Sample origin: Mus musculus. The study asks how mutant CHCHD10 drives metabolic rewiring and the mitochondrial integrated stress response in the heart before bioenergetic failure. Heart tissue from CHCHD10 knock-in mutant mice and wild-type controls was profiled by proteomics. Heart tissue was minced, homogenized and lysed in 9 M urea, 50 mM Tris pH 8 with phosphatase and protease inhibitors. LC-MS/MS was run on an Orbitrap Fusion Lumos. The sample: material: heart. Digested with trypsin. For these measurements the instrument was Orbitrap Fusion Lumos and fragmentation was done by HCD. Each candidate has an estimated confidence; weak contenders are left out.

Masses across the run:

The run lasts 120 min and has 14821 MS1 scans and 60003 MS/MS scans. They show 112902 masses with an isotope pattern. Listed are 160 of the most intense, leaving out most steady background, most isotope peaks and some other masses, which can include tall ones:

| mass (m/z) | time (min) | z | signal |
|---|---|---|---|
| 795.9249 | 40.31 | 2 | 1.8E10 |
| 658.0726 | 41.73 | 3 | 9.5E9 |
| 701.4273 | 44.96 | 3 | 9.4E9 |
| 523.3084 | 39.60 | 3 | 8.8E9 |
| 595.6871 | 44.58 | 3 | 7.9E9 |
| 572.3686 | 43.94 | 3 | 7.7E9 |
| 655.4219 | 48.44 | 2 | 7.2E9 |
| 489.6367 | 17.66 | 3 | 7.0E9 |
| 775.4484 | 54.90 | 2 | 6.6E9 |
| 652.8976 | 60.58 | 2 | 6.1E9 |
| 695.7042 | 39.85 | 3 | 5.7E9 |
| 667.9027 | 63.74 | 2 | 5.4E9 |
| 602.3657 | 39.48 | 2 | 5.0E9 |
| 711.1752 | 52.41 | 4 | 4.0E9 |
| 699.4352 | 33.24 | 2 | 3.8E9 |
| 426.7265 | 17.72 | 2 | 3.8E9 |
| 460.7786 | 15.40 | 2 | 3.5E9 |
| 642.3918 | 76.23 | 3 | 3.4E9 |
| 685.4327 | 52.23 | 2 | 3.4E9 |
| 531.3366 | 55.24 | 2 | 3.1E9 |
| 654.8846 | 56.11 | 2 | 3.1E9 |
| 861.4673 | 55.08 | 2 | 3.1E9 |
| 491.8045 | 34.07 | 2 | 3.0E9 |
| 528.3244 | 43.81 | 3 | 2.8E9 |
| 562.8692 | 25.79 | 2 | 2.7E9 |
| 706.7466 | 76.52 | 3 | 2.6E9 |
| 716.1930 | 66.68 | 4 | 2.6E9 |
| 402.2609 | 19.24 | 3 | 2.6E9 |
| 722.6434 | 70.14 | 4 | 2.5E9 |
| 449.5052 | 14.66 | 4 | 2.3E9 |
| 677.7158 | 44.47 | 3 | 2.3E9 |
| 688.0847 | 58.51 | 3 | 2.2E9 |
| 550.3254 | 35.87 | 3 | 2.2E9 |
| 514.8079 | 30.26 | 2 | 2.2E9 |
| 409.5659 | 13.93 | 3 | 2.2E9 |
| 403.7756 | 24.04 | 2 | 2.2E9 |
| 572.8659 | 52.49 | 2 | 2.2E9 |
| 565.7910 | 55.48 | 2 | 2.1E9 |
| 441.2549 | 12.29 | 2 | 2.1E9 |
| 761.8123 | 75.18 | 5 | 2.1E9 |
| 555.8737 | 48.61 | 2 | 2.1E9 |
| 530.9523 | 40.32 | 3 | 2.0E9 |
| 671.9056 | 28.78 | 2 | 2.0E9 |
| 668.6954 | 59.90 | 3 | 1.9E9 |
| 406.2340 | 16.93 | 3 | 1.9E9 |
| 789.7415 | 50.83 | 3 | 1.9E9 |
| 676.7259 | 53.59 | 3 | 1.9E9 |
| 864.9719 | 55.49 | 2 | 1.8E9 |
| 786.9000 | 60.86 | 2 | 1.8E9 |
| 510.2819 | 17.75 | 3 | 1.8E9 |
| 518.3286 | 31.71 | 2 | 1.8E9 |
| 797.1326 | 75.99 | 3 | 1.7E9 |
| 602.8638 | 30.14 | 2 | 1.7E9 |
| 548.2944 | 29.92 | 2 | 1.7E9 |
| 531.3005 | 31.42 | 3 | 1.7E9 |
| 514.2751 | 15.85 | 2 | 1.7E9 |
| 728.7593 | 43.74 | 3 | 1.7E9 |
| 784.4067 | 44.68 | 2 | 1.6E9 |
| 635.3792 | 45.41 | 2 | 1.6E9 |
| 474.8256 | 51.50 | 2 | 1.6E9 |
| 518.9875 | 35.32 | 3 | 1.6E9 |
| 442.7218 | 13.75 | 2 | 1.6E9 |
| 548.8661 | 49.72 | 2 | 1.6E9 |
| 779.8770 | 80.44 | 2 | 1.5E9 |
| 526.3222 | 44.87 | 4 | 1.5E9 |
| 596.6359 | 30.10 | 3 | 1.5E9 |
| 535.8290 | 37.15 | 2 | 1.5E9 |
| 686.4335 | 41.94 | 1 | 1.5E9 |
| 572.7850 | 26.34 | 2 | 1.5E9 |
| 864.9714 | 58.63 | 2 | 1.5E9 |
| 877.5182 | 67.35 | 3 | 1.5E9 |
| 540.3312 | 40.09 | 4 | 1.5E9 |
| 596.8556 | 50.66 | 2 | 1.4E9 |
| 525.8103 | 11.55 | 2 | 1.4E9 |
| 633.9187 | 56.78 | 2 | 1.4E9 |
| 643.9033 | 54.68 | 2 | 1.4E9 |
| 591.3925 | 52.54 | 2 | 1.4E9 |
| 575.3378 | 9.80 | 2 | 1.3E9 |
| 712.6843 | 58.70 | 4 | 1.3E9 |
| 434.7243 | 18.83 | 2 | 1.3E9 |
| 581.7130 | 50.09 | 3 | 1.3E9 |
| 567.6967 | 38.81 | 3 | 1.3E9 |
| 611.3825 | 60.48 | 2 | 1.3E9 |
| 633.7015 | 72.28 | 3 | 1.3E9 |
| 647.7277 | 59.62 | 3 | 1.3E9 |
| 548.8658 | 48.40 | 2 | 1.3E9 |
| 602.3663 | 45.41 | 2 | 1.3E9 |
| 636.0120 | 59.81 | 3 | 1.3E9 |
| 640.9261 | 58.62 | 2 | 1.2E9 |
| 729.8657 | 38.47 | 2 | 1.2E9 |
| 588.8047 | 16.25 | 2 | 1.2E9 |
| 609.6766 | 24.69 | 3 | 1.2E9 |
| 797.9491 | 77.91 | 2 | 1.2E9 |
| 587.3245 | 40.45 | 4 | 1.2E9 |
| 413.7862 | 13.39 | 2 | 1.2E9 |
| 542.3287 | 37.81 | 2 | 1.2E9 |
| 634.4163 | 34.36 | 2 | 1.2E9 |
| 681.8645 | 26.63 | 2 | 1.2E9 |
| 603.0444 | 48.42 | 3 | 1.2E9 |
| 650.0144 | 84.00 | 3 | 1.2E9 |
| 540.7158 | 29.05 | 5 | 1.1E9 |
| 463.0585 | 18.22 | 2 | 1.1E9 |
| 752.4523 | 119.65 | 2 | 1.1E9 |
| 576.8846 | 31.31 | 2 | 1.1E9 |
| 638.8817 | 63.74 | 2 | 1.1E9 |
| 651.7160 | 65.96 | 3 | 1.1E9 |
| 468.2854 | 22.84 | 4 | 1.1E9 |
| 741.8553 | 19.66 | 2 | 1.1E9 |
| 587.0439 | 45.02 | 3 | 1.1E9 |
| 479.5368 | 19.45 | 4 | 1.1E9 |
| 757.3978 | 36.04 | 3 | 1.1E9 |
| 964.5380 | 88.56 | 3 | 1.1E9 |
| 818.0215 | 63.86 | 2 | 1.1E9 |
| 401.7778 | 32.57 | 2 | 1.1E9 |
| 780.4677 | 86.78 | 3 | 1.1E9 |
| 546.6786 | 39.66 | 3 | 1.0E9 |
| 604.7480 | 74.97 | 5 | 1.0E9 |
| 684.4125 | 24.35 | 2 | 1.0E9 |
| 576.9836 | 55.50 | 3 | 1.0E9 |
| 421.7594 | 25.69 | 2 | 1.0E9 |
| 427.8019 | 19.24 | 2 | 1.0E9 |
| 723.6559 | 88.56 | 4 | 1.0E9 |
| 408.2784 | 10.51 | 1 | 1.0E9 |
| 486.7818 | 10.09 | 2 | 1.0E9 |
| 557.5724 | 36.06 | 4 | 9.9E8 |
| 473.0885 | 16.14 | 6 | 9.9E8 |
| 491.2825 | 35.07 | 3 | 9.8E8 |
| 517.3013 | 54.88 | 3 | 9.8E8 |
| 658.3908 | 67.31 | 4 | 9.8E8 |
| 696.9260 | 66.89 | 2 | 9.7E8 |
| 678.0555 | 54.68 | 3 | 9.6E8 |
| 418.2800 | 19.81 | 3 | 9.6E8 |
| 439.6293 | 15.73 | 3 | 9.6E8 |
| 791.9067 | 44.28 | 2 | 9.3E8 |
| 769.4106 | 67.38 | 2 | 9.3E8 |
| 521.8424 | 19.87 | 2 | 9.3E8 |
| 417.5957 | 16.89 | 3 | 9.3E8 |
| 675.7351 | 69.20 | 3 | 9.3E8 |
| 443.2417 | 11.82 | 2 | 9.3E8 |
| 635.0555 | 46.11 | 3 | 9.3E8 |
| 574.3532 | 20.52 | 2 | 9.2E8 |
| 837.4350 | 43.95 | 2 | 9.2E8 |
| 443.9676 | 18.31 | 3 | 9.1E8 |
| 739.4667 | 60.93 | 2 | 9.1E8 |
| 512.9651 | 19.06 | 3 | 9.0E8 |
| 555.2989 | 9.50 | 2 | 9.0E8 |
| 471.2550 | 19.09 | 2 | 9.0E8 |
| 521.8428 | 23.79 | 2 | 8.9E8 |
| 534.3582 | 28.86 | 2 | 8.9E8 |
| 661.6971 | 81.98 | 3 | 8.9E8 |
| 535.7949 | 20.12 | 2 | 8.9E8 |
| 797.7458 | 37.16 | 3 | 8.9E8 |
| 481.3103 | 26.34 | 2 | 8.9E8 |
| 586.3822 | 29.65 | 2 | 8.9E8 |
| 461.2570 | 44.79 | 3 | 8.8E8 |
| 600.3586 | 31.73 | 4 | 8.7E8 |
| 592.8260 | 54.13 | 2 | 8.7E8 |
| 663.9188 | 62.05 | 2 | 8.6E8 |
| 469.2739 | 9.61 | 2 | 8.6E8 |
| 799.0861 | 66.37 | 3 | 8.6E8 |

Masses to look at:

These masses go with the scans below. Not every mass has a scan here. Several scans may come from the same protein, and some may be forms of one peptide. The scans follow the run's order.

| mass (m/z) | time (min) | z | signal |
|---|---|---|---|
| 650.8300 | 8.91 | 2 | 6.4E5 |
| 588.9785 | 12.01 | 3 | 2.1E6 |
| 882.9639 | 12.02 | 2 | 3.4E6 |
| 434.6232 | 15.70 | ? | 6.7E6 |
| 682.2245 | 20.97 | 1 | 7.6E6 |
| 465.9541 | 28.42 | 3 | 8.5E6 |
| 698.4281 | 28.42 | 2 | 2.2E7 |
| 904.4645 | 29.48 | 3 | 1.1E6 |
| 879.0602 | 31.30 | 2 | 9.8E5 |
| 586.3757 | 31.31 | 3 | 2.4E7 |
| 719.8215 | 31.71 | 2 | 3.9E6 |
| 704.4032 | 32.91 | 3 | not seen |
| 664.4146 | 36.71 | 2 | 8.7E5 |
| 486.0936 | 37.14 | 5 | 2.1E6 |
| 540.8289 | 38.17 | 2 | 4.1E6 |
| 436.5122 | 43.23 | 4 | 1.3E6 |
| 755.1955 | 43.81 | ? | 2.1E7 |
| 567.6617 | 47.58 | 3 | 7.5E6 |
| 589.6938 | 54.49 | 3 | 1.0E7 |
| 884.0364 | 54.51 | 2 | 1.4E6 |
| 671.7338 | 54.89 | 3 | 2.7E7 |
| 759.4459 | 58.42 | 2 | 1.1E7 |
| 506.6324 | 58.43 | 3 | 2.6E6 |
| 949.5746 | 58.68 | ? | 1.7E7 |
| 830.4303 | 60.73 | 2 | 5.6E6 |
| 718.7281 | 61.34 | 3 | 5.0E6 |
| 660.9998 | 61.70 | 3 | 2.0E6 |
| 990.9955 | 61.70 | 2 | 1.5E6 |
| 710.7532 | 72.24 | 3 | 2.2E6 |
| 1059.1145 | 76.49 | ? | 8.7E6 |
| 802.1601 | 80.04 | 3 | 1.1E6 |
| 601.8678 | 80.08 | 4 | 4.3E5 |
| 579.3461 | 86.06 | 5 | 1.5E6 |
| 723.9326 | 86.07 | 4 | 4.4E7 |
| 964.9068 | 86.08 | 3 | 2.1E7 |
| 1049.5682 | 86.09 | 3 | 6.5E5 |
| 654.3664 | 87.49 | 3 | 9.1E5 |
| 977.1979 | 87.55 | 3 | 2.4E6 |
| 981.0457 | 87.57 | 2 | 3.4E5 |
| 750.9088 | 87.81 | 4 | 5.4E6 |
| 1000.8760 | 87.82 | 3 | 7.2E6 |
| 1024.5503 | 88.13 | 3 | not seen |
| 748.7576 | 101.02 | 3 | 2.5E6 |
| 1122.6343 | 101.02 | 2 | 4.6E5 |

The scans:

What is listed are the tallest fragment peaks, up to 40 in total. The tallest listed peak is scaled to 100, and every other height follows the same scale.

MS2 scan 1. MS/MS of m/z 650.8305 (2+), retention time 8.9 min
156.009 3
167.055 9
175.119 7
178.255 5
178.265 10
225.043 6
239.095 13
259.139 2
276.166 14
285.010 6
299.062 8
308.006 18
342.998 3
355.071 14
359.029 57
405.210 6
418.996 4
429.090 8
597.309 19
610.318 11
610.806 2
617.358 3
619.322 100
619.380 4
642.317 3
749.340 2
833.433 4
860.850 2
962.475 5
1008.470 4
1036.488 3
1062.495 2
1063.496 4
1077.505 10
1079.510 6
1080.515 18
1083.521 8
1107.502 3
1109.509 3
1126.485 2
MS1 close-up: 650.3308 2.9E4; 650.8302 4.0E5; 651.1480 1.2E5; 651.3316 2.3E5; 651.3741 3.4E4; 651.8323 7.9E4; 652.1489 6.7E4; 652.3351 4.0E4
Leading candidate: no reliable match

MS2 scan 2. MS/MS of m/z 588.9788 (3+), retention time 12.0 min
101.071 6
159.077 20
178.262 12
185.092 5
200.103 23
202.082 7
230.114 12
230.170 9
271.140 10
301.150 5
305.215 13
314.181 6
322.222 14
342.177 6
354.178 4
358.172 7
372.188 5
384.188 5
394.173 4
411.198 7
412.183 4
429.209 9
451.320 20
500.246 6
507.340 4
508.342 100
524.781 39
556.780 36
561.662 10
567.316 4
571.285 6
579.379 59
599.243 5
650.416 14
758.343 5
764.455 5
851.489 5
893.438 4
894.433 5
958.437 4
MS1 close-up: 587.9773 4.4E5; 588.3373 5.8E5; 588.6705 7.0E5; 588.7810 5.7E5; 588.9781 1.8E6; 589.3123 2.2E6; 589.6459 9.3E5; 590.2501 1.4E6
Leading candidate: SAAQAAAQTNSNAAGK[+304.2071] (confidence 99%)
From: SERPINE1 mRNA-binding protein 1 (Serbp1, Q9CY58)
Ion assignments: 508.342 [y2], 579.379 [y3], 200.103 [AQ internal], 451.320 [y1], 159.077 [b2], 650.416 [y4], 305.215 [whole tag], 230.114 [b3], 271.140 [AAQ internal], 429.209 [b5], 202.082 [NS internal], 411.198 [b5-H2O], 358.172 [b4], 342.177 [AAQA internal], 500.246 [b6], 101.071 [Imm-Q], 571.285 [b7], 764.455 [y5], 372.188 [AAQT internal], 301.150 [AQT internal], 851.489 [y6], 412.183 [b5-NH3]

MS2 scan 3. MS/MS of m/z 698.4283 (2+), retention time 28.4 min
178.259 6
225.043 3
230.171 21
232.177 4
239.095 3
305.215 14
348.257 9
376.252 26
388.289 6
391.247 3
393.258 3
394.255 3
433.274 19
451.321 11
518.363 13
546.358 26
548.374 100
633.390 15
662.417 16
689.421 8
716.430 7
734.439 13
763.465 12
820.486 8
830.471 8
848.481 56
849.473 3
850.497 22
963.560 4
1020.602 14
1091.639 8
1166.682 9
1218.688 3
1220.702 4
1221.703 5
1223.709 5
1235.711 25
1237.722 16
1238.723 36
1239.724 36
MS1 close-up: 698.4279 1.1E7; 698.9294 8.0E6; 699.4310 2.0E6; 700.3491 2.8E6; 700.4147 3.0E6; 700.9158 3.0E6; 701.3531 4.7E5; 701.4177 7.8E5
Leading candidate: [+304.2071]-AGISTNPK[+304.2071] (confidence 99%)
From: Thioredoxin reductase 2, mitochondrial (Txnrd2, Q9JLT4)
Ion assignments: 548.374 [y2], 848.481 [b6], 376.252 [b1], 546.358 [b3], 850.497 [y5], 433.274 [b2], 662.417 [y3], 633.390 [b4], 1020.602 [y7], 305.215 [whole tag], 518.363 [a3], 734.439 [b5], 763.465 [y4], 451.321 [y1], 348.257 [a1], 820.486 [a6], 689.421 [parent-H2O++], 830.471 [b6-H2O], 716.430 [b5-H2O]

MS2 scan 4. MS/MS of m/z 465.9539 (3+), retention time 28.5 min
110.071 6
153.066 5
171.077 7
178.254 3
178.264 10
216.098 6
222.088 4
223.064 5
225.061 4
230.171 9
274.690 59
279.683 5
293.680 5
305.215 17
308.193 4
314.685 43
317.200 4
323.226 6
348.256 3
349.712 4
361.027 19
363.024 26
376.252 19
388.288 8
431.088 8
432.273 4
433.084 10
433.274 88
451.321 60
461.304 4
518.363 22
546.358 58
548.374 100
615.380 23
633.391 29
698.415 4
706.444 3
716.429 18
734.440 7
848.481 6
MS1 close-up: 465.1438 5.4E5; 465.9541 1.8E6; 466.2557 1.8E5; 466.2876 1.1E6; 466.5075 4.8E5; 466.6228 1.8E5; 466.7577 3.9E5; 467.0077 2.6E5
Same neutral mass as scan 3, at another charge and at about the same time. The peaks in common include that scan's b1, b2, b3, b4, b5, b6, y1 and y2.
Leading candidate: [+304.2071]-AGISTNPK[+304.2071] (confidence 99%)
From: Thioredoxin reductase 2, mitochondrial (Txnrd2, Q9JLT4)
Ion assignments: 548.374 [y2], 433.274 [b2], 451.321 [y1], 274.690 [y2++], 546.358 [b3], 633.391 [b4], 615.380 [b4-H2O], 518.363 [a3], 376.252 [b1], 716.429 [b5-H2O], 305.215 [whole tag], 734.440 [b5], 848.481 [b6], 216.098 [TN internal], 348.256 [a1], 706.444 [a5]

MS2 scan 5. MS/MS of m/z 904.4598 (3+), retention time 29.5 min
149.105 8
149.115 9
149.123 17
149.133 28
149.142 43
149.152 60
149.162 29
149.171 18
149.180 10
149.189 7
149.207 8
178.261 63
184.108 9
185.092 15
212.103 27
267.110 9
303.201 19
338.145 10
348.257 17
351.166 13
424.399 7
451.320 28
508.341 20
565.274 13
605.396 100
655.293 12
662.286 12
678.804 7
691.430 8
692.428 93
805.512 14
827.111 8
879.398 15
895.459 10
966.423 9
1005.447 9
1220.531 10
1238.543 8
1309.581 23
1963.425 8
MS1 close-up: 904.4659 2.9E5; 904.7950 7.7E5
Leading candidate: EHANIDAQSGSQAPNPSTTISPGK[+304.2071] (confidence 99%)
From: NAD-dependent protein deacetylase sirtuin-2 (Sirt2, Q8VDQ8)
Ion assignments: 605.396 [y3], 692.428 [y4], 451.320 [y1], 212.103 [PN internal], 1309.581 [b13], 508.341 [y2], 303.201 [y3++], 879.398 [b8], 185.092 [PS internal], 805.512 [y5], 565.274 [b5], 662.286 [b6-H2O], 655.293 [b13++], 338.145 [b3], 1220.531 [b12-H2O], 966.423 [b9], 184.108 [PN-CO internal], 267.110 [b2], 1005.447 [b10-H2O], 1238.543 [b12]

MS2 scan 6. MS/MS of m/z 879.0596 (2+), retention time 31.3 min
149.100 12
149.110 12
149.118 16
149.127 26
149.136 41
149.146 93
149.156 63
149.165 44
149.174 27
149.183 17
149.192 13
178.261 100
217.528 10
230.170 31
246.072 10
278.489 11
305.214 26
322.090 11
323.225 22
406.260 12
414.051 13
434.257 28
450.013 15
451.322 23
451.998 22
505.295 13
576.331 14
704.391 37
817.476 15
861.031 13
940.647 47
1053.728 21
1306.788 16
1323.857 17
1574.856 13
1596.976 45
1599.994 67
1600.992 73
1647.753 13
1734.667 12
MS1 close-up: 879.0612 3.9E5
Leading candidate: [+304.2071]-EAAQLGK[+304.2071]K[+304.2071] (confidence 99%)
From: Thioredoxin reductase 2, mitochondrial (Txnrd2, Q9JLT4)
Ion assignments: 940.647 [y3], 704.391 [b4], 434.257 [b1], 305.214 [whole tag], 451.322 [y1], 1053.728 [y4], 1323.857 [y7], 1306.788 [b7], 817.476 [b5], 576.331 [b3], 505.295 [b2], 406.260 [a1]

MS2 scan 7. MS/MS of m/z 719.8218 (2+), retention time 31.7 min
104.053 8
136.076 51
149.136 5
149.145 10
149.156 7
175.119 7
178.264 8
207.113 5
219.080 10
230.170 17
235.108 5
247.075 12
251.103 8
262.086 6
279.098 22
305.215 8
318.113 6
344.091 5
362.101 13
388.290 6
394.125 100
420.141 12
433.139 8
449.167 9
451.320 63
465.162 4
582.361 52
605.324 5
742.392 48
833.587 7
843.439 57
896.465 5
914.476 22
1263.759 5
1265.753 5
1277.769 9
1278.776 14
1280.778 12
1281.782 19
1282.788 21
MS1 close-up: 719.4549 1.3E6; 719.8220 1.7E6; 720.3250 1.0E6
Leading candidate: YDDMATC[+57.0215]MK[+304.2071] (confidence 99%)
From: 14-3-3 protein theta (Ywhaq, P68254)
Ion assignments: 394.125 [b3], 451.320 [y1], 843.439 [y4], 582.361 [y2], 136.076 [Imm-Y], 742.392 [y3], 914.476 [y5], 279.098 [b2], 362.101 [DDM internal], 247.075 [DM internal], 219.080 [DM-CO internal], 433.139 [DDMA internal], 305.215 [whole tag], 104.053 [Imm-M], 251.103 [a2], 318.113 [DMA internal], 262.086 [TC[+57.0215] internal], 896.465 [y5-H2O]

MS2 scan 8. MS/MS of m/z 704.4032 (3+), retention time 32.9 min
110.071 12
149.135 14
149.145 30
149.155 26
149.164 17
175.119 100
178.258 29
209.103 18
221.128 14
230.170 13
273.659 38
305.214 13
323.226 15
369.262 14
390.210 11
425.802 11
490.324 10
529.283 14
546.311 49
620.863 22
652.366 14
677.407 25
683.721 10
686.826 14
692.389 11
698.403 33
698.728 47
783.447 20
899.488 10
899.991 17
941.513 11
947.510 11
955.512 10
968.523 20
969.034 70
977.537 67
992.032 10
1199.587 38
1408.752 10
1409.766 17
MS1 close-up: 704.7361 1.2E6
Leading candidate: [+304.2071]-K[+304.2071]LEC[+57.0215]TLPDGTGRR (confidence 99%)
From: Nidogen-2 (Nid2, O88322)
Ion assignments: 175.119 [y1], 969.034 [b12++], 546.311 [y5], 698.728 [parent-NH3+++], 273.659 [y5++], 698.403 [parent-H2O+++], 677.407 [b6++], 620.863 [b5++], 783.447 [b8++], 529.283 [y5-NH3], 369.262 [b1++], 305.214 [whole tag], 425.802 [b2++], 490.324 [b3++]

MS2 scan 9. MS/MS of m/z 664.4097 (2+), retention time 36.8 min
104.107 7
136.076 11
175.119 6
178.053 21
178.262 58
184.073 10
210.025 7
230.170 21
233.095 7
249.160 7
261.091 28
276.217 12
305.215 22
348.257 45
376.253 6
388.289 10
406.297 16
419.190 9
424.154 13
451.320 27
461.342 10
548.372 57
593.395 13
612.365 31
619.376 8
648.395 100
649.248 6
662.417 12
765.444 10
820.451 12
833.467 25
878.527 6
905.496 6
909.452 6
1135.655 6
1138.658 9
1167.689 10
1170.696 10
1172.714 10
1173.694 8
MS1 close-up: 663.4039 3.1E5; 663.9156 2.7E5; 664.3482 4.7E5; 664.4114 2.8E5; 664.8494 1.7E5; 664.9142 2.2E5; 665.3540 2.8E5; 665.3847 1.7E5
Leading candidate: unknown

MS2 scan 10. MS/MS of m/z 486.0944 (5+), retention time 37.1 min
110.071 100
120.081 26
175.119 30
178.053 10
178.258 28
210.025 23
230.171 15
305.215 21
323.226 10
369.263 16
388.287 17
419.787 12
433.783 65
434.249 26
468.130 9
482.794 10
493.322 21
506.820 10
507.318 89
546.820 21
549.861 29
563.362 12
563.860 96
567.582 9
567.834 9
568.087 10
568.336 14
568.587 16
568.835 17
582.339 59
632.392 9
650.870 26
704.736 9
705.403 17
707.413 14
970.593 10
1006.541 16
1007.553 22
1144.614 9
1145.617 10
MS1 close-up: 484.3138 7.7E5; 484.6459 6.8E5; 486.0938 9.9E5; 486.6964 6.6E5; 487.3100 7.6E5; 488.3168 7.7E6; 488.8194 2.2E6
Leading candidate: [+304.2071]-K[+304.2071]EFLHAQEEVK[+304.2071]R (confidence 99%)
From: 26S proteasome regulatory subunit 6B (Psmc4, P54775)
Ion assignments: 110.071 [Imm-H], 563.860 [b4++], 507.318 [b3++], 433.783 [b2++], 582.339 [y7++], 175.119 [y1], 650.870 [y8++], 434.249 [y8+++], 120.081 [Imm-F], 305.215 [whole tag], 546.820 [y6++], 369.263 [b1++], 707.413 [y9++], 482.794 [y5++], 632.392 [b5++]

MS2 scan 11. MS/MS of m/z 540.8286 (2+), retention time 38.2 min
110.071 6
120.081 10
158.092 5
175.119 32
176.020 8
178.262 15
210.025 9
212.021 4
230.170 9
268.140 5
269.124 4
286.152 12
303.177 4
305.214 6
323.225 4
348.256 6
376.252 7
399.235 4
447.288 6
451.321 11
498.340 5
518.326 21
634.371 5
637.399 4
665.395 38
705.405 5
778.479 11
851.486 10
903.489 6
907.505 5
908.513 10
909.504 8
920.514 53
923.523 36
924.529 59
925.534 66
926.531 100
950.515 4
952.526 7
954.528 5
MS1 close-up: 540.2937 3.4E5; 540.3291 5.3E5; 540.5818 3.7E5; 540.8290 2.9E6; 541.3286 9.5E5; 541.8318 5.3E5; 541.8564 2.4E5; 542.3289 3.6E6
Leading candidate: [+304.2071]-AAAFIQR (confidence 99%)
From: Transmembrane protein 177 (Tmem177, Q8BPE4)
Ion assignments: 665.395 [b4], 175.119 [y1], 518.326 [b3], 286.152 [y2-NH3], 778.479 [b5], 120.081 [Imm-F], 376.252 [b1], 305.214 [whole tag], 447.288 [b2], 348.256 [a1], 705.405 [y6], 158.092 [y1-NH3], 634.371 [y5], 399.235 [y3-NH3], 637.399 [a4], 303.177 [y2]

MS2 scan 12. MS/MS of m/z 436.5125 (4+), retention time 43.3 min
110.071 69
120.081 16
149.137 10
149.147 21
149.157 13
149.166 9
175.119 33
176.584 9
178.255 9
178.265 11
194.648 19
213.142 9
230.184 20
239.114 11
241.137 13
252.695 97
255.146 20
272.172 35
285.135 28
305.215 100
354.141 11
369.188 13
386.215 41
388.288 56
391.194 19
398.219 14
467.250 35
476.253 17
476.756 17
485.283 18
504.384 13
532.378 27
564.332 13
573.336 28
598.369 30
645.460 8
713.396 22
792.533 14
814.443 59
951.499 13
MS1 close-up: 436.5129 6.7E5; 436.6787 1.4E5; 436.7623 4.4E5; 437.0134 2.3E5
Leading candidate: [+304.2071]-KVLFHTDLVNPR (confidence 60%) / K[+304.2071]VLFHTDLVNPR (confidence 35%)
From: Nidogen-2 (Nid2, O88322)
Ion assignments, taking the likeliest candidate: 305.215 [whole tag], 110.071 [Imm-H], 814.443 [y7], 386.215 [y3], 467.250 [y8-H2O++], 272.172 [y2], 175.119 [y1], 598.369 [y5], 285.135 [FH internal], 573.336 [b7++], 532.378 [b2], 713.396 [y6], 255.146 [y2-NH3], 485.283 [y4], 476.756 [y8++ iso1], 476.253 [y8++], 120.081 [Imm-F], 398.219 [LFH internal], 792.533 [b4], 951.499 [y8], 564.332 [b7-H2O++], 369.188 [y3-NH3], 504.384 [a2], 239.114 [HT internal], 354.141 [HTD internal], 645.460 [b3]

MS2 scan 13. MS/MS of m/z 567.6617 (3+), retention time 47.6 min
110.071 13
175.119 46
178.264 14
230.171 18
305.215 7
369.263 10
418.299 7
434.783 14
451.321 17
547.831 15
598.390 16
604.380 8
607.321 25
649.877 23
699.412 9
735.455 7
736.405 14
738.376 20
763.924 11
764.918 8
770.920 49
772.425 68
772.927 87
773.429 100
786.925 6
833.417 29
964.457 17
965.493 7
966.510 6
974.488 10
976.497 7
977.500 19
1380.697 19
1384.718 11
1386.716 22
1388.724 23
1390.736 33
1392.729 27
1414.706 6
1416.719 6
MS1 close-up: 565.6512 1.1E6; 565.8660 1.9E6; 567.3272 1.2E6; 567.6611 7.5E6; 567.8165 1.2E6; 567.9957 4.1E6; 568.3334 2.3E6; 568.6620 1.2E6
Leading candidate: [+304.2071]-K[+304.2071]MPEFGVER (confidence 99%)
From: Evolutionarily conserved signaling intermediate in Toll pathway, mitochondrial (Ecsit, Q9QZH6)
Ion assignments: 175.119 [y1], 833.417 [y7], 607.321 [y5], 649.877 [b6++], 964.457 [y8], 547.831 [b4++], 434.783 [b2++], 369.263 [b1++], 699.412 [b7++], 305.215 [whole tag]

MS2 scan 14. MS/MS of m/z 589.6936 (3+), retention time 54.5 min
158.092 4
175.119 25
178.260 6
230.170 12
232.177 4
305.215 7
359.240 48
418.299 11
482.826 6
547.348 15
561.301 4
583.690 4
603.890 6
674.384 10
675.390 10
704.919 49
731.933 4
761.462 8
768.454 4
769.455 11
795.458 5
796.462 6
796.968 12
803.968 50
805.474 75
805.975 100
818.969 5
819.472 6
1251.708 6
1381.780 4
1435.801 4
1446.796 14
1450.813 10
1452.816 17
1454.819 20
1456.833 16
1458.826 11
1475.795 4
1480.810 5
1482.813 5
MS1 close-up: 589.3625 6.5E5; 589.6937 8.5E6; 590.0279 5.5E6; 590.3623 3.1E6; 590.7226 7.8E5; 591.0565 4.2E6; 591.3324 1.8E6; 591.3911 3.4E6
Leading candidate: [+304.2071]-INK[+304.2071]ELSDLAR (confidence 99%)
From: Ubiquitin-conjugating enzyme E2 D3 (Ube2d3, P61079)
Ion assignments: 704.919 [b7++], 359.240 [y3], 175.119 [y1], 547.348 [b4++], 418.299 [b1], 675.390 [y9++], 674.384 [y6], 761.462 [b8++], 305.215 [whole tag], 482.826 [b3++], 603.890 [b5++], 561.301 [y5], 583.690 [parent-H2O+++], 158.092 [y1-NH3]

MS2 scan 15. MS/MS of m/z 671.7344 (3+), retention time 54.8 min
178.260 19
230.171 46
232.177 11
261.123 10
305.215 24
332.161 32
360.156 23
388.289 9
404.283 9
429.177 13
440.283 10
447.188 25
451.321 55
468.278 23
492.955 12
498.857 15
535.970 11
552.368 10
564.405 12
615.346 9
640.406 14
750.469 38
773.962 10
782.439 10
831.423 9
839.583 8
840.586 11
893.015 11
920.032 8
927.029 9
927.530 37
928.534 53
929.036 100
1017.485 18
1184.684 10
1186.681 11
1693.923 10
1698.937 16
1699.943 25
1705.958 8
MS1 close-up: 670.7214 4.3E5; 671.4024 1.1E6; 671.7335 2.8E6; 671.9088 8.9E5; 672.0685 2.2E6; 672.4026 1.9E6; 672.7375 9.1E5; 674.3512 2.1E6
Leading candidate: [+304.2071]-YFSEADK[+304.2071]IK[+304.2071] (confidence 99%)
From: Inosine-5'-monophosphate dehydrogenase 2 (Impdh2, P24547)
Ion assignments: 451.321 [y1], 305.215 [whole tag], 468.278 [b1], 1017.485 [b6], 498.857 [y3++], 564.405 [y2], 440.283 [a1], 615.346 [b2], 831.423 [b4]

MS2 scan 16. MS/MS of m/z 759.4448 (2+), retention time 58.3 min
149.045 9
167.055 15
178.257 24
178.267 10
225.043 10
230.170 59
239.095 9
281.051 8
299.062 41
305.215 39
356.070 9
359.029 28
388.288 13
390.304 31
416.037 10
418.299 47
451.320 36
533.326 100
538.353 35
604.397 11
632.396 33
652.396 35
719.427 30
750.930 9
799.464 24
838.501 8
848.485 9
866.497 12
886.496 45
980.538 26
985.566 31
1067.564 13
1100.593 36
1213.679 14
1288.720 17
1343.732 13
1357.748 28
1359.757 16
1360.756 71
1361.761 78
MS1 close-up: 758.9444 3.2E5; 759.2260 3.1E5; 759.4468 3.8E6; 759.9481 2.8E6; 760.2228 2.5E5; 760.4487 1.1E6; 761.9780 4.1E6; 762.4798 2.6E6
Leading candidate: [+304.2071]-IDVSFNSK[+304.2071] (confidence 99%)
From: Nidogen-2 (Nid2, O88322)
Ion assignments: 533.326 [b2], 418.299 [b1], 886.496 [y5], 305.215 [whole tag], 451.320 [y1], 1100.593 [y7], 538.353 [y2], 652.396 [y3], 632.396 [b3], 985.566 [y6], 390.304 [a1], 719.427 [b4], 980.538 [b6], 799.464 [y4], 1067.564 [b7], 866.497 [b5], 604.397 [a3], 848.485 [b5-H2O], 750.930 [parent-NH3++], 838.501 [a5]

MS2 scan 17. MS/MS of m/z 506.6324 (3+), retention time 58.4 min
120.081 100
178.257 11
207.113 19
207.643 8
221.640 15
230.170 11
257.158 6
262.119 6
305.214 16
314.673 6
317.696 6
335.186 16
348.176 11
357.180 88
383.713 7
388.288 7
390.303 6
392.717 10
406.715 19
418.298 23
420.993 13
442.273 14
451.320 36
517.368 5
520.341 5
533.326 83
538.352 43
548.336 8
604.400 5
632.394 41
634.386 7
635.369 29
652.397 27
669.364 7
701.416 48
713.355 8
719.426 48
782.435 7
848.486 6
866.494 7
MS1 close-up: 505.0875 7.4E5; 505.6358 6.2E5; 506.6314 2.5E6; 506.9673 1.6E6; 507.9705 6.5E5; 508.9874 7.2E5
Same neutral mass as scan 16, at another charge and at about the same time. Recurring here: that scan's b1, b2, b3, b4, b5, y1, y2 and y3.
Leading candidate: [+304.2071]-IDVSFNSK[+304.2071] (confidence 99%)
From: Nidogen-2 (Nid2, O88322)
Ion assignments: 120.081 [Imm-F], 533.326 [b2], 701.416 [b4-H2O], 719.426 [b4], 538.352 [y2], 632.394 [b3], 451.320 [y1], 635.369 [y3-NH3], 652.397 [y3], 418.298 [b1], 305.214 [whole tag], 866.494 [b5], 782.435 [y4-NH3], 634.386 [y3-H2O], 317.696 [y3-H2O++], 390.303 [a1], 262.119 [FN internal], 848.486 [b5-H2O], 520.341 [y2-H2O], 604.400 [a3]

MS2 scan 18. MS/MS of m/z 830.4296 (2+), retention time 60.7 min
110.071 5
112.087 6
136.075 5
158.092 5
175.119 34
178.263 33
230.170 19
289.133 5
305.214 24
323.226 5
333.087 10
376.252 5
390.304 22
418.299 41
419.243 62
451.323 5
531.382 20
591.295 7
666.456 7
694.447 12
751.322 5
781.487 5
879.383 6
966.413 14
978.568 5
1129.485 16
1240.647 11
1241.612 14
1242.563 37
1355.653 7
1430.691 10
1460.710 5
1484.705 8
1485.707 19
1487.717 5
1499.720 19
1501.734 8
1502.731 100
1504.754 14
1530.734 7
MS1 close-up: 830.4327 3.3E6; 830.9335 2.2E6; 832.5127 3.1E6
Leading candidate: [+304.2071]-ILYSQC[+57.0215]GDLMR (confidence 99%)
From: Myosin light chain 6B (Myl6b, Q8CI43)
Ion assignments: 419.243 [y3], 418.299 [b1], 1242.563 [y10], 175.119 [y1], 305.214 [whole tag], 390.304 [a1], 531.382 [b2], 1129.485 [y9], 1241.612 [b8], 966.413 [y8], 694.447 [b3], 333.087 [C[+57.0215]GD internal], 666.456 [a3], 591.295 [y5], 879.383 [y7], 112.087 [Imm-R-NH3], 751.322 [y6], 136.075 [Imm-Y], 289.133 [y2-NH3], 781.487 [b4], 158.092 [y1-NH3]

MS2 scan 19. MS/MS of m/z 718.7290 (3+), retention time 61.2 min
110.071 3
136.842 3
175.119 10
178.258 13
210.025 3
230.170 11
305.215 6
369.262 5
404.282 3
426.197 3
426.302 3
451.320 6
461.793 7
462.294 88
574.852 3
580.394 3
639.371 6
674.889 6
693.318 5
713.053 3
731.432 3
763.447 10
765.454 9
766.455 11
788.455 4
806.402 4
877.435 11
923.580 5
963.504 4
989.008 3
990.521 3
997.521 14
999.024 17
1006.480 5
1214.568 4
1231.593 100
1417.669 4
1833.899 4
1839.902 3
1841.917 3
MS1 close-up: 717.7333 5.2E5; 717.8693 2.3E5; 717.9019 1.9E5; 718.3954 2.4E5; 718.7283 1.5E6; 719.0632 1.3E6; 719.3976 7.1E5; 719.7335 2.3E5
Leading candidate: [+304.2071]-K[+304.2071]ADPQEAINC[+57.0215]LMR (confidence 99%)
From: Alpha-soluble NSF attachment protein (Napa, Q9DB05)
Ion assignments: 1231.593 [y10], 462.294 [b3++], 877.435 [y7], 175.119 [y1], 305.215 [whole tag], 674.889 [b7++], 639.371 [b6++], 369.262 [b1++], 1006.480 [y8], 693.318 [y5], 923.580 [b3], 1214.568 [y10-NH3], 788.455 [b9++], 806.402 [y6], 1417.669 [y12], 713.053 [parent-NH3+++], 731.432 [b8++], 574.852 [b5++], 426.197 [PQEA internal]

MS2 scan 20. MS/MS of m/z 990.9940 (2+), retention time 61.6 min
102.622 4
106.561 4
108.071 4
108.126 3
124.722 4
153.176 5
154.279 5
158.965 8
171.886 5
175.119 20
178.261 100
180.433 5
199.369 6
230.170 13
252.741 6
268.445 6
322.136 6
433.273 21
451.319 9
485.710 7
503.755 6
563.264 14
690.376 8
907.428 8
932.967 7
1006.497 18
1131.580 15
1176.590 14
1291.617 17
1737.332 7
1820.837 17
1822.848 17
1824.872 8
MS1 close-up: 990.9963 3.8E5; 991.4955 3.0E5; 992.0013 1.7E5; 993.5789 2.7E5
Leading candidate: [+304.2071]-QQEC[+57.0215]GVAVLEQMER (confidence 99%)
From: Evolutionarily conserved signaling intermediate in Toll pathway, mitochondrial (Ecsit, Q9QZH6)
Ion assignments: 433.273 [b1], 175.119 [y1], 1006.497 [b6], 1291.617 [y11], 1131.580 [y10], 563.264 [y4], 1176.590 [b8], 690.376 [b3], 907.428 [b5]

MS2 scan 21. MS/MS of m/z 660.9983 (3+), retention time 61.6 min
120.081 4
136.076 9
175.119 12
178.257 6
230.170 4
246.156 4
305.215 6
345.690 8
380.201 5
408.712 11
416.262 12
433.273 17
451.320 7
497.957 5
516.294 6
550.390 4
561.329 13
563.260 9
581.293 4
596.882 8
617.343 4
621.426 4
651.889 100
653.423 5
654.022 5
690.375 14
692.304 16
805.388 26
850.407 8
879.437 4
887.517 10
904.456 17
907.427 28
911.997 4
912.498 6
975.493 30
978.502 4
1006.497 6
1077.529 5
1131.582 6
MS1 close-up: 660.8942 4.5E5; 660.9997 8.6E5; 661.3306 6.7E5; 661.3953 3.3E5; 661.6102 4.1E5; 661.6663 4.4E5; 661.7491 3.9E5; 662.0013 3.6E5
Same neutral mass as scan 20, at another charge and at about the same time. Recurring here: scan 20's b1, b3, b5, b6, y1, y4 and y10.
Leading candidate: [+304.2071]-QQEC[+57.0215]GVAVLEQMER (confidence 99%)
From: Evolutionarily conserved signaling intermediate in Toll pathway, mitochondrial (Ecsit, Q9QZH6)
Ion assignments: 975.493 [y8], 907.427 [b5], 805.388 [y6], 904.456 [y7], 433.273 [b1], 692.304 [y5], 690.375 [b3], 561.329 [b2], 175.119 [y1], 563.260 [y4], 850.407 [b4], 1006.497 [b6], 1131.582 [y10], 305.215 [whole tag], 1077.529 [b7], 978.502 [a6], 879.437 [a5]

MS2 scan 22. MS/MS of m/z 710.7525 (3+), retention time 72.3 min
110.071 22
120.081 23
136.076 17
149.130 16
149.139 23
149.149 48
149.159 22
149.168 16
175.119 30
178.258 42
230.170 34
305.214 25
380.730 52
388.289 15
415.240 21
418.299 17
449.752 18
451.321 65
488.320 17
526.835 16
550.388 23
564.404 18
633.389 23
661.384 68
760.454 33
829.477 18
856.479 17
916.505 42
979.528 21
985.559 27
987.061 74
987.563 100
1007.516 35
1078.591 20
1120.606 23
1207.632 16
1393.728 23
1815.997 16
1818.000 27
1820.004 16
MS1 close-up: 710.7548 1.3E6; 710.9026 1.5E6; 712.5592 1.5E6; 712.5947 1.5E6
Leading candidate: [+304.2071]-K[+304.2071]SVEVNFTESLLR (confidence 99%)
From: Programmed cell death protein 10 (Pdcd10, Q8VE70)
Ion assignments: 175.119 [y1], 305.214 [whole tag], 633.389 [b6++], 120.081 [Imm-F], 1393.728 [y12], 979.528 [y8], 1078.591 [y9], 488.320 [y4], 856.479 [b10-H2O++], 1207.632 [y10], 526.835 [b4++]

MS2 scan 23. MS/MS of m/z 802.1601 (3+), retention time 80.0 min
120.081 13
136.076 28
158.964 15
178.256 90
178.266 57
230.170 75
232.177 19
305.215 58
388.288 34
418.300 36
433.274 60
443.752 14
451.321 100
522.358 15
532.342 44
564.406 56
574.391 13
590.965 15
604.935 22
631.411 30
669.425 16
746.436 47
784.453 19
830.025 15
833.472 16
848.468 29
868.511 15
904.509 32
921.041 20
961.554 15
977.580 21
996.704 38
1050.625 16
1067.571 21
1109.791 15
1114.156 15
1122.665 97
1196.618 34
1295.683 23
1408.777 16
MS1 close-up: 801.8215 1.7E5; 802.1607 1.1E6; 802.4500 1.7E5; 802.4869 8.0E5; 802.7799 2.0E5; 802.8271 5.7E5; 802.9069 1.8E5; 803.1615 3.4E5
Leading candidate: [+304.2071]-QVVDSAYEVIK[+304.2071]LK[+304.2071] (confidence 99%)
From: L-lactate dehydrogenase A chain (Ldha, P06151)
Ion assignments: 451.321 [y1], 433.274 [b1], 305.215 [whole tag], 564.406 [y2], 746.436 [b4], 532.342 [b2], 996.704 [y3], 1196.618 [b8], 904.509 [b6], 631.411 [b3], 136.076 [Imm-Y], 1295.683 [b9], 604.935 [y5++], 1067.571 [b7], 977.580 [b12++], 921.041 [b11++], 833.472 [b5], 1408.777 [b10], 830.025 [y9++], 1109.791 [y4]

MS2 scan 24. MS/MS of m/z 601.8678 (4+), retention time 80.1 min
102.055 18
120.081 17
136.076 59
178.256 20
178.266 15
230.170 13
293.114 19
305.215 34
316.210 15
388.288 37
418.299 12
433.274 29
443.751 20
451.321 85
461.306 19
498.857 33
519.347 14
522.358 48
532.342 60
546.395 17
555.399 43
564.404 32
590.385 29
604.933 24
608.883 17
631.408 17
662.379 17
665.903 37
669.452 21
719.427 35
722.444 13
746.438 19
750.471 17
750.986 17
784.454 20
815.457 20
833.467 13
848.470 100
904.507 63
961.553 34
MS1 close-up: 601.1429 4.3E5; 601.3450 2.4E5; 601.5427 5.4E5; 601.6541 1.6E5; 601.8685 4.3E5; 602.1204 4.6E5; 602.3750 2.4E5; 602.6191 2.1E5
The same neutral mass as scan 23, at another charge and at about the same time. Shared peaks include that scan's b2, b3, b4, b5, b6, y1, y2 and y5++.
Leading candidate: [+304.2071]-QVVDSAYEVIK[+304.2071]LK[+304.2071] (confidence 90%)
From: L-lactate dehydrogenase A chain (Ldha, P06151)
Ion assignments: 451.321 [y1], 904.507 [b6], 532.342 [b2], 136.076 [Imm-Y], 555.399 [y4++], 305.215 [whole tag], 498.857 [y3++], 564.404 [y2], 433.274 [b1], 604.933 [y5++], 669.452 [y6++], 815.457 [b5-H2O], 746.438 [b4], 293.114 [YE internal], 102.055 [Imm-E], 750.986 [y7++], 631.408 [b3], 546.395 [y2-H2O], 833.467 [b5]

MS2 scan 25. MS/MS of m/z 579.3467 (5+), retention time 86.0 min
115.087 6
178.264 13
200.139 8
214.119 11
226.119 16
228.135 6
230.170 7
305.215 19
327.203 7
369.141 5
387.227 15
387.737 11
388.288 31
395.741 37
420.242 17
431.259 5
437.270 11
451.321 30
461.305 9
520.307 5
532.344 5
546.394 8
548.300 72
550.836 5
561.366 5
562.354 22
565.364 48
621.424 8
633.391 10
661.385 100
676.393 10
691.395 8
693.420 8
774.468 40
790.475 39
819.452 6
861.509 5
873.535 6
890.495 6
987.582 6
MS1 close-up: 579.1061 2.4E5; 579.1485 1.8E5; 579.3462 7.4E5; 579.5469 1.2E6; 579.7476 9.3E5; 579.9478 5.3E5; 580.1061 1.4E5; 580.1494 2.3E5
Leading candidate: [+304.2071]-DQLIVNLLK[+304.2071]EEQAPQNK[+304.2071] (confidence 99%)
From: L-lactate dehydrogenase A chain (Ldha, P06151)
Ion assignments: 661.385 [b3], 548.300 [b2], 565.364 [y2], 774.468 [b4], 790.475 [y4], 395.741 [y4++], 451.321 [y1], 562.354 [K[+304.2071]E internal], 305.215 [whole tag], 420.242 [b1], 226.119 [PQ internal], 387.227 [y4-NH3++], 214.119 [VN internal], 676.393 [y3-NH3], 633.391 [a3], 200.139 [NL-CO internal], 693.420 [y3], 546.394 [LK[+304.2071] internal], 691.395 [K[+304.2071]EE internal], 327.203 [IVN internal], 987.582 [b6], 819.452 [K[+304.2071]EEQ internal], 873.535 [b5], 228.135 [NL internal], 861.509 [y5], 520.307 [a2], 431.259 [y5++]

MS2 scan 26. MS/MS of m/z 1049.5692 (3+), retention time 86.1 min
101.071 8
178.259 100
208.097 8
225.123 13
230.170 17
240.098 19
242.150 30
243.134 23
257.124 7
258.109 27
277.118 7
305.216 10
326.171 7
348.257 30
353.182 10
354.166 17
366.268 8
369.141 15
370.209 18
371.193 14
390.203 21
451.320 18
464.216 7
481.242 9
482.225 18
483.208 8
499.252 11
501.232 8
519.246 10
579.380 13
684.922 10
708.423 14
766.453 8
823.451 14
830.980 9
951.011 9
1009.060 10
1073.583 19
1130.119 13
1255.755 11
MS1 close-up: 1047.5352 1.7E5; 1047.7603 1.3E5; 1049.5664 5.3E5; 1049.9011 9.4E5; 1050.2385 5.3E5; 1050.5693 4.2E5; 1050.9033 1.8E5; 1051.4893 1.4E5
Leading candidate: LQQELEFLEVQEEYIK[+304.2071]DEQK[+304.2071] (confidence 99%)
From: 26S proteasome regulatory subunit 6B (Psmc4, P54775)
Ion assignments: 242.150 [b2], 258.109 [QE internal], 243.134 [EL internal], 390.203 [LEF internal], 240.098 [QE-H2O internal], 1073.583 [y12++], 482.225 [b4-NH3], 451.320 [y1], 370.209 [b3], 371.193 [QEL internal], 823.451 [y4], 708.423 [y3], 225.123 [b2-NH3], 579.380 [y2], 1130.119 [y13++], 1255.755 [y5], 499.252 [b4], 684.922 [y6++], 305.216 [whole tag], 353.182 [b3-NH3], 519.246 [ELEF internal], 1009.060 [y11++], 481.242 [b4-H2O], 951.011 [y10-NH3++], 830.980 [y8++], 101.071 [Imm-Q], 766.453 [y7++], 277.118 [EF internal], 257.124 [QQ internal]

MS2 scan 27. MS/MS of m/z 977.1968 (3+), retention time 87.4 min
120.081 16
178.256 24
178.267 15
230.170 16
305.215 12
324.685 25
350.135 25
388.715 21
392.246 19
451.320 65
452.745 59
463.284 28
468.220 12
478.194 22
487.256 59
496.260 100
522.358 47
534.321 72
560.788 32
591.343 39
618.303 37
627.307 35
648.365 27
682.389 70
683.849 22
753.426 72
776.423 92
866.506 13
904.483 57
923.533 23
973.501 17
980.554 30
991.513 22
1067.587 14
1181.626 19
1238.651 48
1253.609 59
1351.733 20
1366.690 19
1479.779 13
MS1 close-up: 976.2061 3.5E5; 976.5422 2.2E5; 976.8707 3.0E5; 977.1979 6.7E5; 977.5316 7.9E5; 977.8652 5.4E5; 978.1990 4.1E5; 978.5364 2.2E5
Leading candidate: [+304.2071]-SAAGGQQSFDLLVIGGGSGGLAC[+57.0215]AK[+304.2071] (confidence 99%)
From: Thioredoxin reductase 2, mitochondrial (Txnrd2, Q9JLT4)
Ion assignments: 776.423 [b6], 534.321 [b3], 753.426 [y4], 682.389 [y3], 451.320 [y1], 1253.609 [b10], 904.483 [b7], 1238.651 [y11], 522.358 [y2], 591.343 [b4], 980.554 [y7], 463.284 [b2], 648.365 [b5], 350.135 [SFD internal], 923.533 [y6], 478.194 [QSFD internal], 991.513 [b8], 1351.733 [y12], 1366.690 [b11], 1181.626 [y10], 392.246 [b1], 973.501 [b8-H2O], 120.081 [Imm-F], 1067.587 [y8], 1479.779 [b12], 866.506 [y5], 305.215 [whole tag]

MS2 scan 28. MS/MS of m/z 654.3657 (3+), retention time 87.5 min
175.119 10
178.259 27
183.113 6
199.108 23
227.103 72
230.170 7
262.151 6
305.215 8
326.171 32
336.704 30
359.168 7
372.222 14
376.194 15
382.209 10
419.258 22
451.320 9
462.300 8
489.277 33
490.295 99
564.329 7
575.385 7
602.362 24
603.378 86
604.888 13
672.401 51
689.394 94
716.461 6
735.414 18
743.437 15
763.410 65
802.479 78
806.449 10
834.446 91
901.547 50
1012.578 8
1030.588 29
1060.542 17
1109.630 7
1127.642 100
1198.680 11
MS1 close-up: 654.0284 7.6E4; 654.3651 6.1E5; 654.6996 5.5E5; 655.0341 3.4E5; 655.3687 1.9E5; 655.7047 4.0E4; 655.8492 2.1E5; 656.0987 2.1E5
Leading candidate: [+304.2071]-NALC[+57.0215]APEVISLINSR (confidence 99%)
From: FAS-associated factor 2 (Faf2, Q3TDN2)
Ion assignments: 1127.642 [y10], 490.295 [b2], 689.394 [y6], 834.446 [b5], 603.378 [b3], 802.479 [y7], 227.103 [PE internal], 763.410 [b4], 901.547 [y8], 489.277 [y4], 326.171 [PEV internal], 1030.588 [y9], 602.362 [y5], 199.108 [PE-CO internal], 419.258 [b1], 735.414 [a4], 1060.542 [b7], 376.194 [y3], 1198.680 [y11], 806.449 [a5], 175.119 [y1], 1012.578 [y9-H2O], 462.300 [a2], 305.215 [whole tag], 575.385 [a3], 564.329 [y10++], 1109.630 [y10-H2O], 359.168 [y3-NH3], 262.151 [y2]

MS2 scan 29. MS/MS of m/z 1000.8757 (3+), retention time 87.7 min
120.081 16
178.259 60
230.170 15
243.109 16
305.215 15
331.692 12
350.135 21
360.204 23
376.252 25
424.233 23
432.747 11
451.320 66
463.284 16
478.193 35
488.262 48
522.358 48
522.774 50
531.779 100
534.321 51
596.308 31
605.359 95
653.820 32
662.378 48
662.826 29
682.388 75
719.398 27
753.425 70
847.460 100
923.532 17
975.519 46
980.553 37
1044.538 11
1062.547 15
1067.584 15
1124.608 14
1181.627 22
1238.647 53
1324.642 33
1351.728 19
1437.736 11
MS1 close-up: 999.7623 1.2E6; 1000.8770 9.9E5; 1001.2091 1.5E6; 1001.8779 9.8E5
Against scan 27, this peptide measures about 71.04 Da heavier. The peaks in common include that scan's y3, y4, y6, y7, y8, y10, y11 and y12. Shifted by that mass: scan 27's b1 to 463.284 (b2 here), b2 to 534.321 (b3 here), b3 to 605.359 (b4 here), b4 to 662.378 (b5 here), b5 to 719.398 (b6 here).
Leading candidate: [+304.2071]-ASAAGGQQSFDLLVIGGGSGGLAC[+57.0215]AK[+304.2071] (confidence 99%)
From: Thioredoxin reductase 2, mitochondrial (Txnrd2, Q9JLT4)
Ion assignments: 847.460 [b7], 605.359 [b4], 682.388 [y3], 753.425 [y4], 451.320 [y1], 1238.647 [y11], 534.321 [b3], 662.378 [b5], 522.358 [y2], 975.519 [b8], 980.553 [y7], 478.193 [QSFD internal], 1324.642 [b11], 719.398 [b6], 376.252 [b1], 1181.627 [y10], 350.135 [SFD internal], 1351.728 [y12], 923.532 [y6], 463.284 [b2], 120.081 [Imm-F], 243.109 [GGQ internal], 305.215 [whole tag], 1062.547 [b9], 1067.584 [y8], 1124.608 [y9], 1044.538 [b9-H2O], 1437.736 [b12]

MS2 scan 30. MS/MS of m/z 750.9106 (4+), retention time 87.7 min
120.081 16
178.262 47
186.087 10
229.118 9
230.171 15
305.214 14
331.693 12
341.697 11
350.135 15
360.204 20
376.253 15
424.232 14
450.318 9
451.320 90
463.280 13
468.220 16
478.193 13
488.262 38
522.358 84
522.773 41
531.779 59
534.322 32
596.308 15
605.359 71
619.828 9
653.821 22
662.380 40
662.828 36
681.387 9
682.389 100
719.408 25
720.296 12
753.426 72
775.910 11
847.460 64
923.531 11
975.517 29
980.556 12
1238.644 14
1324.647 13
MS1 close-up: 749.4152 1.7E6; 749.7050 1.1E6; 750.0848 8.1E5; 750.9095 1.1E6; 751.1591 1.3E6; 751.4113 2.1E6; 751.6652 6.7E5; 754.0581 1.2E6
Same neutral mass as scan 29, at another charge and at about the same time. Shared peaks include that scan's b11, y1, y2, y3, y4, y6, y7 and y11.
Leading candidate: [+304.2071]-ASAAGGQQSFDLLVIGGGSGGLAC[+57.0215]AK[+304.2071] (confidence 99%)
From: Thioredoxin reductase 2, mitochondrial (Txnrd2, Q9JLT4)
Ion assignments: 682.389 [y3], 451.320 [y1], 522.358 [y2], 753.426 [y4], 605.359 [b4], 847.460 [b7], 662.380 [b5], 534.322 [b3], 975.517 [b8], 719.408 [b6], 120.081 [Imm-F], 350.135 [SFD internal], 376.253 [b1], 1238.644 [y11], 305.214 [whole tag], 1324.647 [b11], 478.193 [QSFD internal], 463.280 [b2], 980.556 [y7], 923.531 [y6], 341.697 [y3++], 186.087 [GQ internal], 229.118 [DL internal], 619.828 [y11++]

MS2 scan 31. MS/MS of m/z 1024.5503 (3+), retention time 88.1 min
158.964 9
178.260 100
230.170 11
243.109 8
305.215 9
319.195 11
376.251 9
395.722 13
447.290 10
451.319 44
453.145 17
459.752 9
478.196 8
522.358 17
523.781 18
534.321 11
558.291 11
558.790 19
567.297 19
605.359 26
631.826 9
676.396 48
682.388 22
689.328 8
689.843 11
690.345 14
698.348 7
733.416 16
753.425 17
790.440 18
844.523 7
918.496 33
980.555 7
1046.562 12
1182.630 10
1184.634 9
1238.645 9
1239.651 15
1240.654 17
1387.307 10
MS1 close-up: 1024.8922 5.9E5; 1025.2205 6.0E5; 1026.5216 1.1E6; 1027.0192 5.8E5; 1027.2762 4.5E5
Against scan 30, this peptide measures about 71.02 Da heavier. The peaks in common include scan 30's b1, y1, y2, y3, y4, y7 and y11. Moved by the same mass: scan 30's b6 to 790.440 (b7 here), b7 to 918.496 (b8 here).
Leading candidate: [+304.2071]-AASAAGGQQSFDLLVIGGGSGGLAC[+57.0215]AK[+304.2071] (confidence 99%)
From: Thioredoxin reductase 2, mitochondrial (Txnrd2, Q9JLT4)
Ion assignments: 676.396 [b5], 451.319 [y1], 918.496 [b8], 605.359 [b4], 682.388 [y3], 790.440 [b7], 753.425 [y4], 522.358 [y2], 733.416 [b6], 1046.562 [b9], 534.321 [b3], 447.290 [b2], 1238.645 [y11], 376.251 [b1], 305.215 [whole tag], 478.196 [QSFD internal], 243.109 [GGQ internal], 980.555 [y7]

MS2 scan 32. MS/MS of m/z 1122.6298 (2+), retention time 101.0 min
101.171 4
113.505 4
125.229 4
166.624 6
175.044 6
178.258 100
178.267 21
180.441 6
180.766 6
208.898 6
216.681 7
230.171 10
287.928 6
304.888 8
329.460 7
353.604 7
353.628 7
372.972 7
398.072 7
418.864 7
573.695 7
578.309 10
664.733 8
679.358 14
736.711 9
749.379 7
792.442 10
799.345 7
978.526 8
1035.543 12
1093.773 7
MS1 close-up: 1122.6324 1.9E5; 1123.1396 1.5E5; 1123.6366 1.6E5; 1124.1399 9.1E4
Leading candidate: [+304.2071]-SADTLWGIQK[+304.2071]ELQF (confidence 90%)
From: L-lactate dehydrogenase A chain (Ldha, P06151)
Ion assignments: 679.358 [b4], 1035.543 [b7], 792.442 [b5], 578.309 [b3], 978.526 [b6]

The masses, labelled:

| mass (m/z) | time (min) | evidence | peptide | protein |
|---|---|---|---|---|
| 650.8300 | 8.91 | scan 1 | unknown | - |
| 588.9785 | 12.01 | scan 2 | SAAQAAAQTNSNAAGK[+304.2071] | Serbp1 |
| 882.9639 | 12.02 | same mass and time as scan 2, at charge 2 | SAAQAAAQTNSNAAGK[+304.2071] | Serbp1 |
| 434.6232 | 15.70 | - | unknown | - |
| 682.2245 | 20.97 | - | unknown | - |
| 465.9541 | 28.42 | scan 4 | [+304.2071]-AGISTNPK[+304.2071] | Txnrd2 |
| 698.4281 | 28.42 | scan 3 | [+304.2071]-AGISTNPK[+304.2071] | Txnrd2 |
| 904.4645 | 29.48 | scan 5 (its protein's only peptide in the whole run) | EHANIDAQSGSQAPNPSTTISPGK[+304.2071] | Sirt2 (rests on one peptide) |
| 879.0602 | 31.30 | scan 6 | [+304.2071]-EAAQLGK[+304.2071]K[+304.2071] | Txnrd2 |
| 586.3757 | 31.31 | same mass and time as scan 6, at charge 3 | [+304.2071]-EAAQLGK[+304.2071]K[+304.2071] | Txnrd2 |
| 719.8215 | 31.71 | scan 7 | YDDMATC[+57.0215]MK[+304.2071] | Ywhaq |
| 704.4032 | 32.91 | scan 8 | [+304.2071]-K[+304.2071]LEC[+57.0215]TLPDGTGRR | Nid2 |
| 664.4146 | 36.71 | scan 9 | unknown | - |
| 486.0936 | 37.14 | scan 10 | [+304.2071]-K[+304.2071]EFLHAQEEVK[+304.2071]R | Psmc4 |
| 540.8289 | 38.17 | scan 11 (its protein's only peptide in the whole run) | [+304.2071]-AAAFIQR | Tmem177 (rests on one peptide) |
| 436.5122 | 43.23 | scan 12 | [+304.2071]-KVLFHTDLVNPR (site uncertain) | Nid2 |
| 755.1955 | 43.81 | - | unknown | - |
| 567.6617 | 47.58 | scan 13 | [+304.2071]-K[+304.2071]MPEFGVER | Ecsit |
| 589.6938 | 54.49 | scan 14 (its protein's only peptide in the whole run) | [+304.2071]-INK[+304.2071]ELSDLAR | Ube2d3 (rests on one peptide) |
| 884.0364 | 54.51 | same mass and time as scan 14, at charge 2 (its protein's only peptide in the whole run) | [+304.2071]-INK[+304.2071]ELSDLAR | Ube2d3 (rests on one peptide) |
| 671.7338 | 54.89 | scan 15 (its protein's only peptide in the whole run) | [+304.2071]-YFSEADK[+304.2071]IK[+304.2071] | Impdh2 (rests on one peptide) |
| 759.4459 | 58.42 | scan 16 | [+304.2071]-IDVSFNSK[+304.2071] | Nid2 |
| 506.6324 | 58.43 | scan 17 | [+304.2071]-IDVSFNSK[+304.2071] | Nid2 |
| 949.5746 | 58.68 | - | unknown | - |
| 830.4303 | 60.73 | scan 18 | [+304.2071]-ILYSQC[+57.0215]GDLMR | Myl6b |
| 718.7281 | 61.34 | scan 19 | [+304.2071]-K[+304.2071]ADPQEAINC[+57.0215]LMR | Napa |
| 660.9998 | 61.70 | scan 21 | [+304.2071]-QQEC[+57.0215]GVAVLEQMER | Ecsit |
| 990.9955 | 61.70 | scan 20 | [+304.2071]-QQEC[+57.0215]GVAVLEQMER | Ecsit |
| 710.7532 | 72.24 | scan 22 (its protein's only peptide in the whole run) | [+304.2071]-K[+304.2071]SVEVNFTESLLR | Pdcd10 (rests on one peptide) |
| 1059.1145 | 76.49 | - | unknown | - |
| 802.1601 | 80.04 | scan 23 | [+304.2071]-QVVDSAYEVIK[+304.2071]LK[+304.2071] | Ldha |
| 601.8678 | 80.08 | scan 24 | [+304.2071]-QVVDSAYEVIK[+304.2071]LK[+304.2071] | Ldha |
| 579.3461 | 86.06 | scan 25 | [+304.2071]-DQLIVNLLK[+304.2071]EEQAPQNK[+304.2071] | Ldha |
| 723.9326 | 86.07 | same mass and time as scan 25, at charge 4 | [+304.2071]-DQLIVNLLK[+304.2071]EEQAPQNK[+304.2071] | Ldha |
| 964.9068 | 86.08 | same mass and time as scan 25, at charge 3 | [+304.2071]-DQLIVNLLK[+304.2071]EEQAPQNK[+304.2071] | Ldha |
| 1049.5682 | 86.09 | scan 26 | LQQELEFLEVQEEYIK[+304.2071]DEQK[+304.2071] | Psmc4 |
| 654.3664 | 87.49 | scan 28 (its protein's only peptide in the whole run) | [+304.2071]-NALC[+57.0215]APEVISLINSR | Faf2 (rests on one peptide) |
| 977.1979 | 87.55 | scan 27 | [+304.2071]-SAAGGQQSFDLLVIGGGSGGLAC[+57.0215]AK[+304.2071] | Txnrd2 |
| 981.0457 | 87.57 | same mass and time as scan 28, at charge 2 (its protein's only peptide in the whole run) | [+304.2071]-NALC[+57.0215]APEVISLINSR | Faf2 (rests on one peptide) |
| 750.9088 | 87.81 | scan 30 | [+304.2071]-ASAAGGQQSFDLLVIGGGSGGLAC[+57.0215]AK[+304.2071] | Txnrd2 |
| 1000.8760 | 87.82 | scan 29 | [+304.2071]-ASAAGGQQSFDLLVIGGGSGGLAC[+57.0215]AK[+304.2071] | Txnrd2 |
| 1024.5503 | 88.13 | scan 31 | [+304.2071]-AASAAGGQQSFDLLVIGGGSGGLAC[+57.0215]AK[+304.2071] | Txnrd2 |
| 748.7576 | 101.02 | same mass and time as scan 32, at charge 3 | [+304.2071]-SADTLWGIQK[+304.2071]ELQF | Ldha |
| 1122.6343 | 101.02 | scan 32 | [+304.2071]-SADTLWGIQK[+304.2071]ELQF | Ldha |

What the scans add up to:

- Scans 3, 4, 6, 27, 29, 30 and 31: 5 peptides of Thioredoxin reductase 2, mitochondrial (Txnrd2, Q9JLT4). These scans cover residues 30-64 and 330-337 of its 524 residues.
- Scans 8, 12, 16 and 17: 3 peptides of Nidogen-2 (Nid2, O88322). These scans cover residues 342-349, 1249-1260 and 1325-1337 of its 1403 residues.
- Scans 10 and 26: 2 peptides of 26S proteasome regulatory subunit 6B (Psmc4, P54775). These scans cover residues 47-66 and 70-81 of its 418 residues.
- Scans 13, 20 and 21: 2 peptides of Evolutionarily conserved signaling intermediate in Toll pathway, mitochondrial (Ecsit, Q9QZH6). These scans cover residues 116-124 and 157-170 of its 435 residues.
- Scans 23, 24, 25 and 32: 3 peptides of L-lactate dehydrogenase A chain (Ldha, P06151). These scans cover residues 6-22, 233-245 and 319-332 of its 332 residues.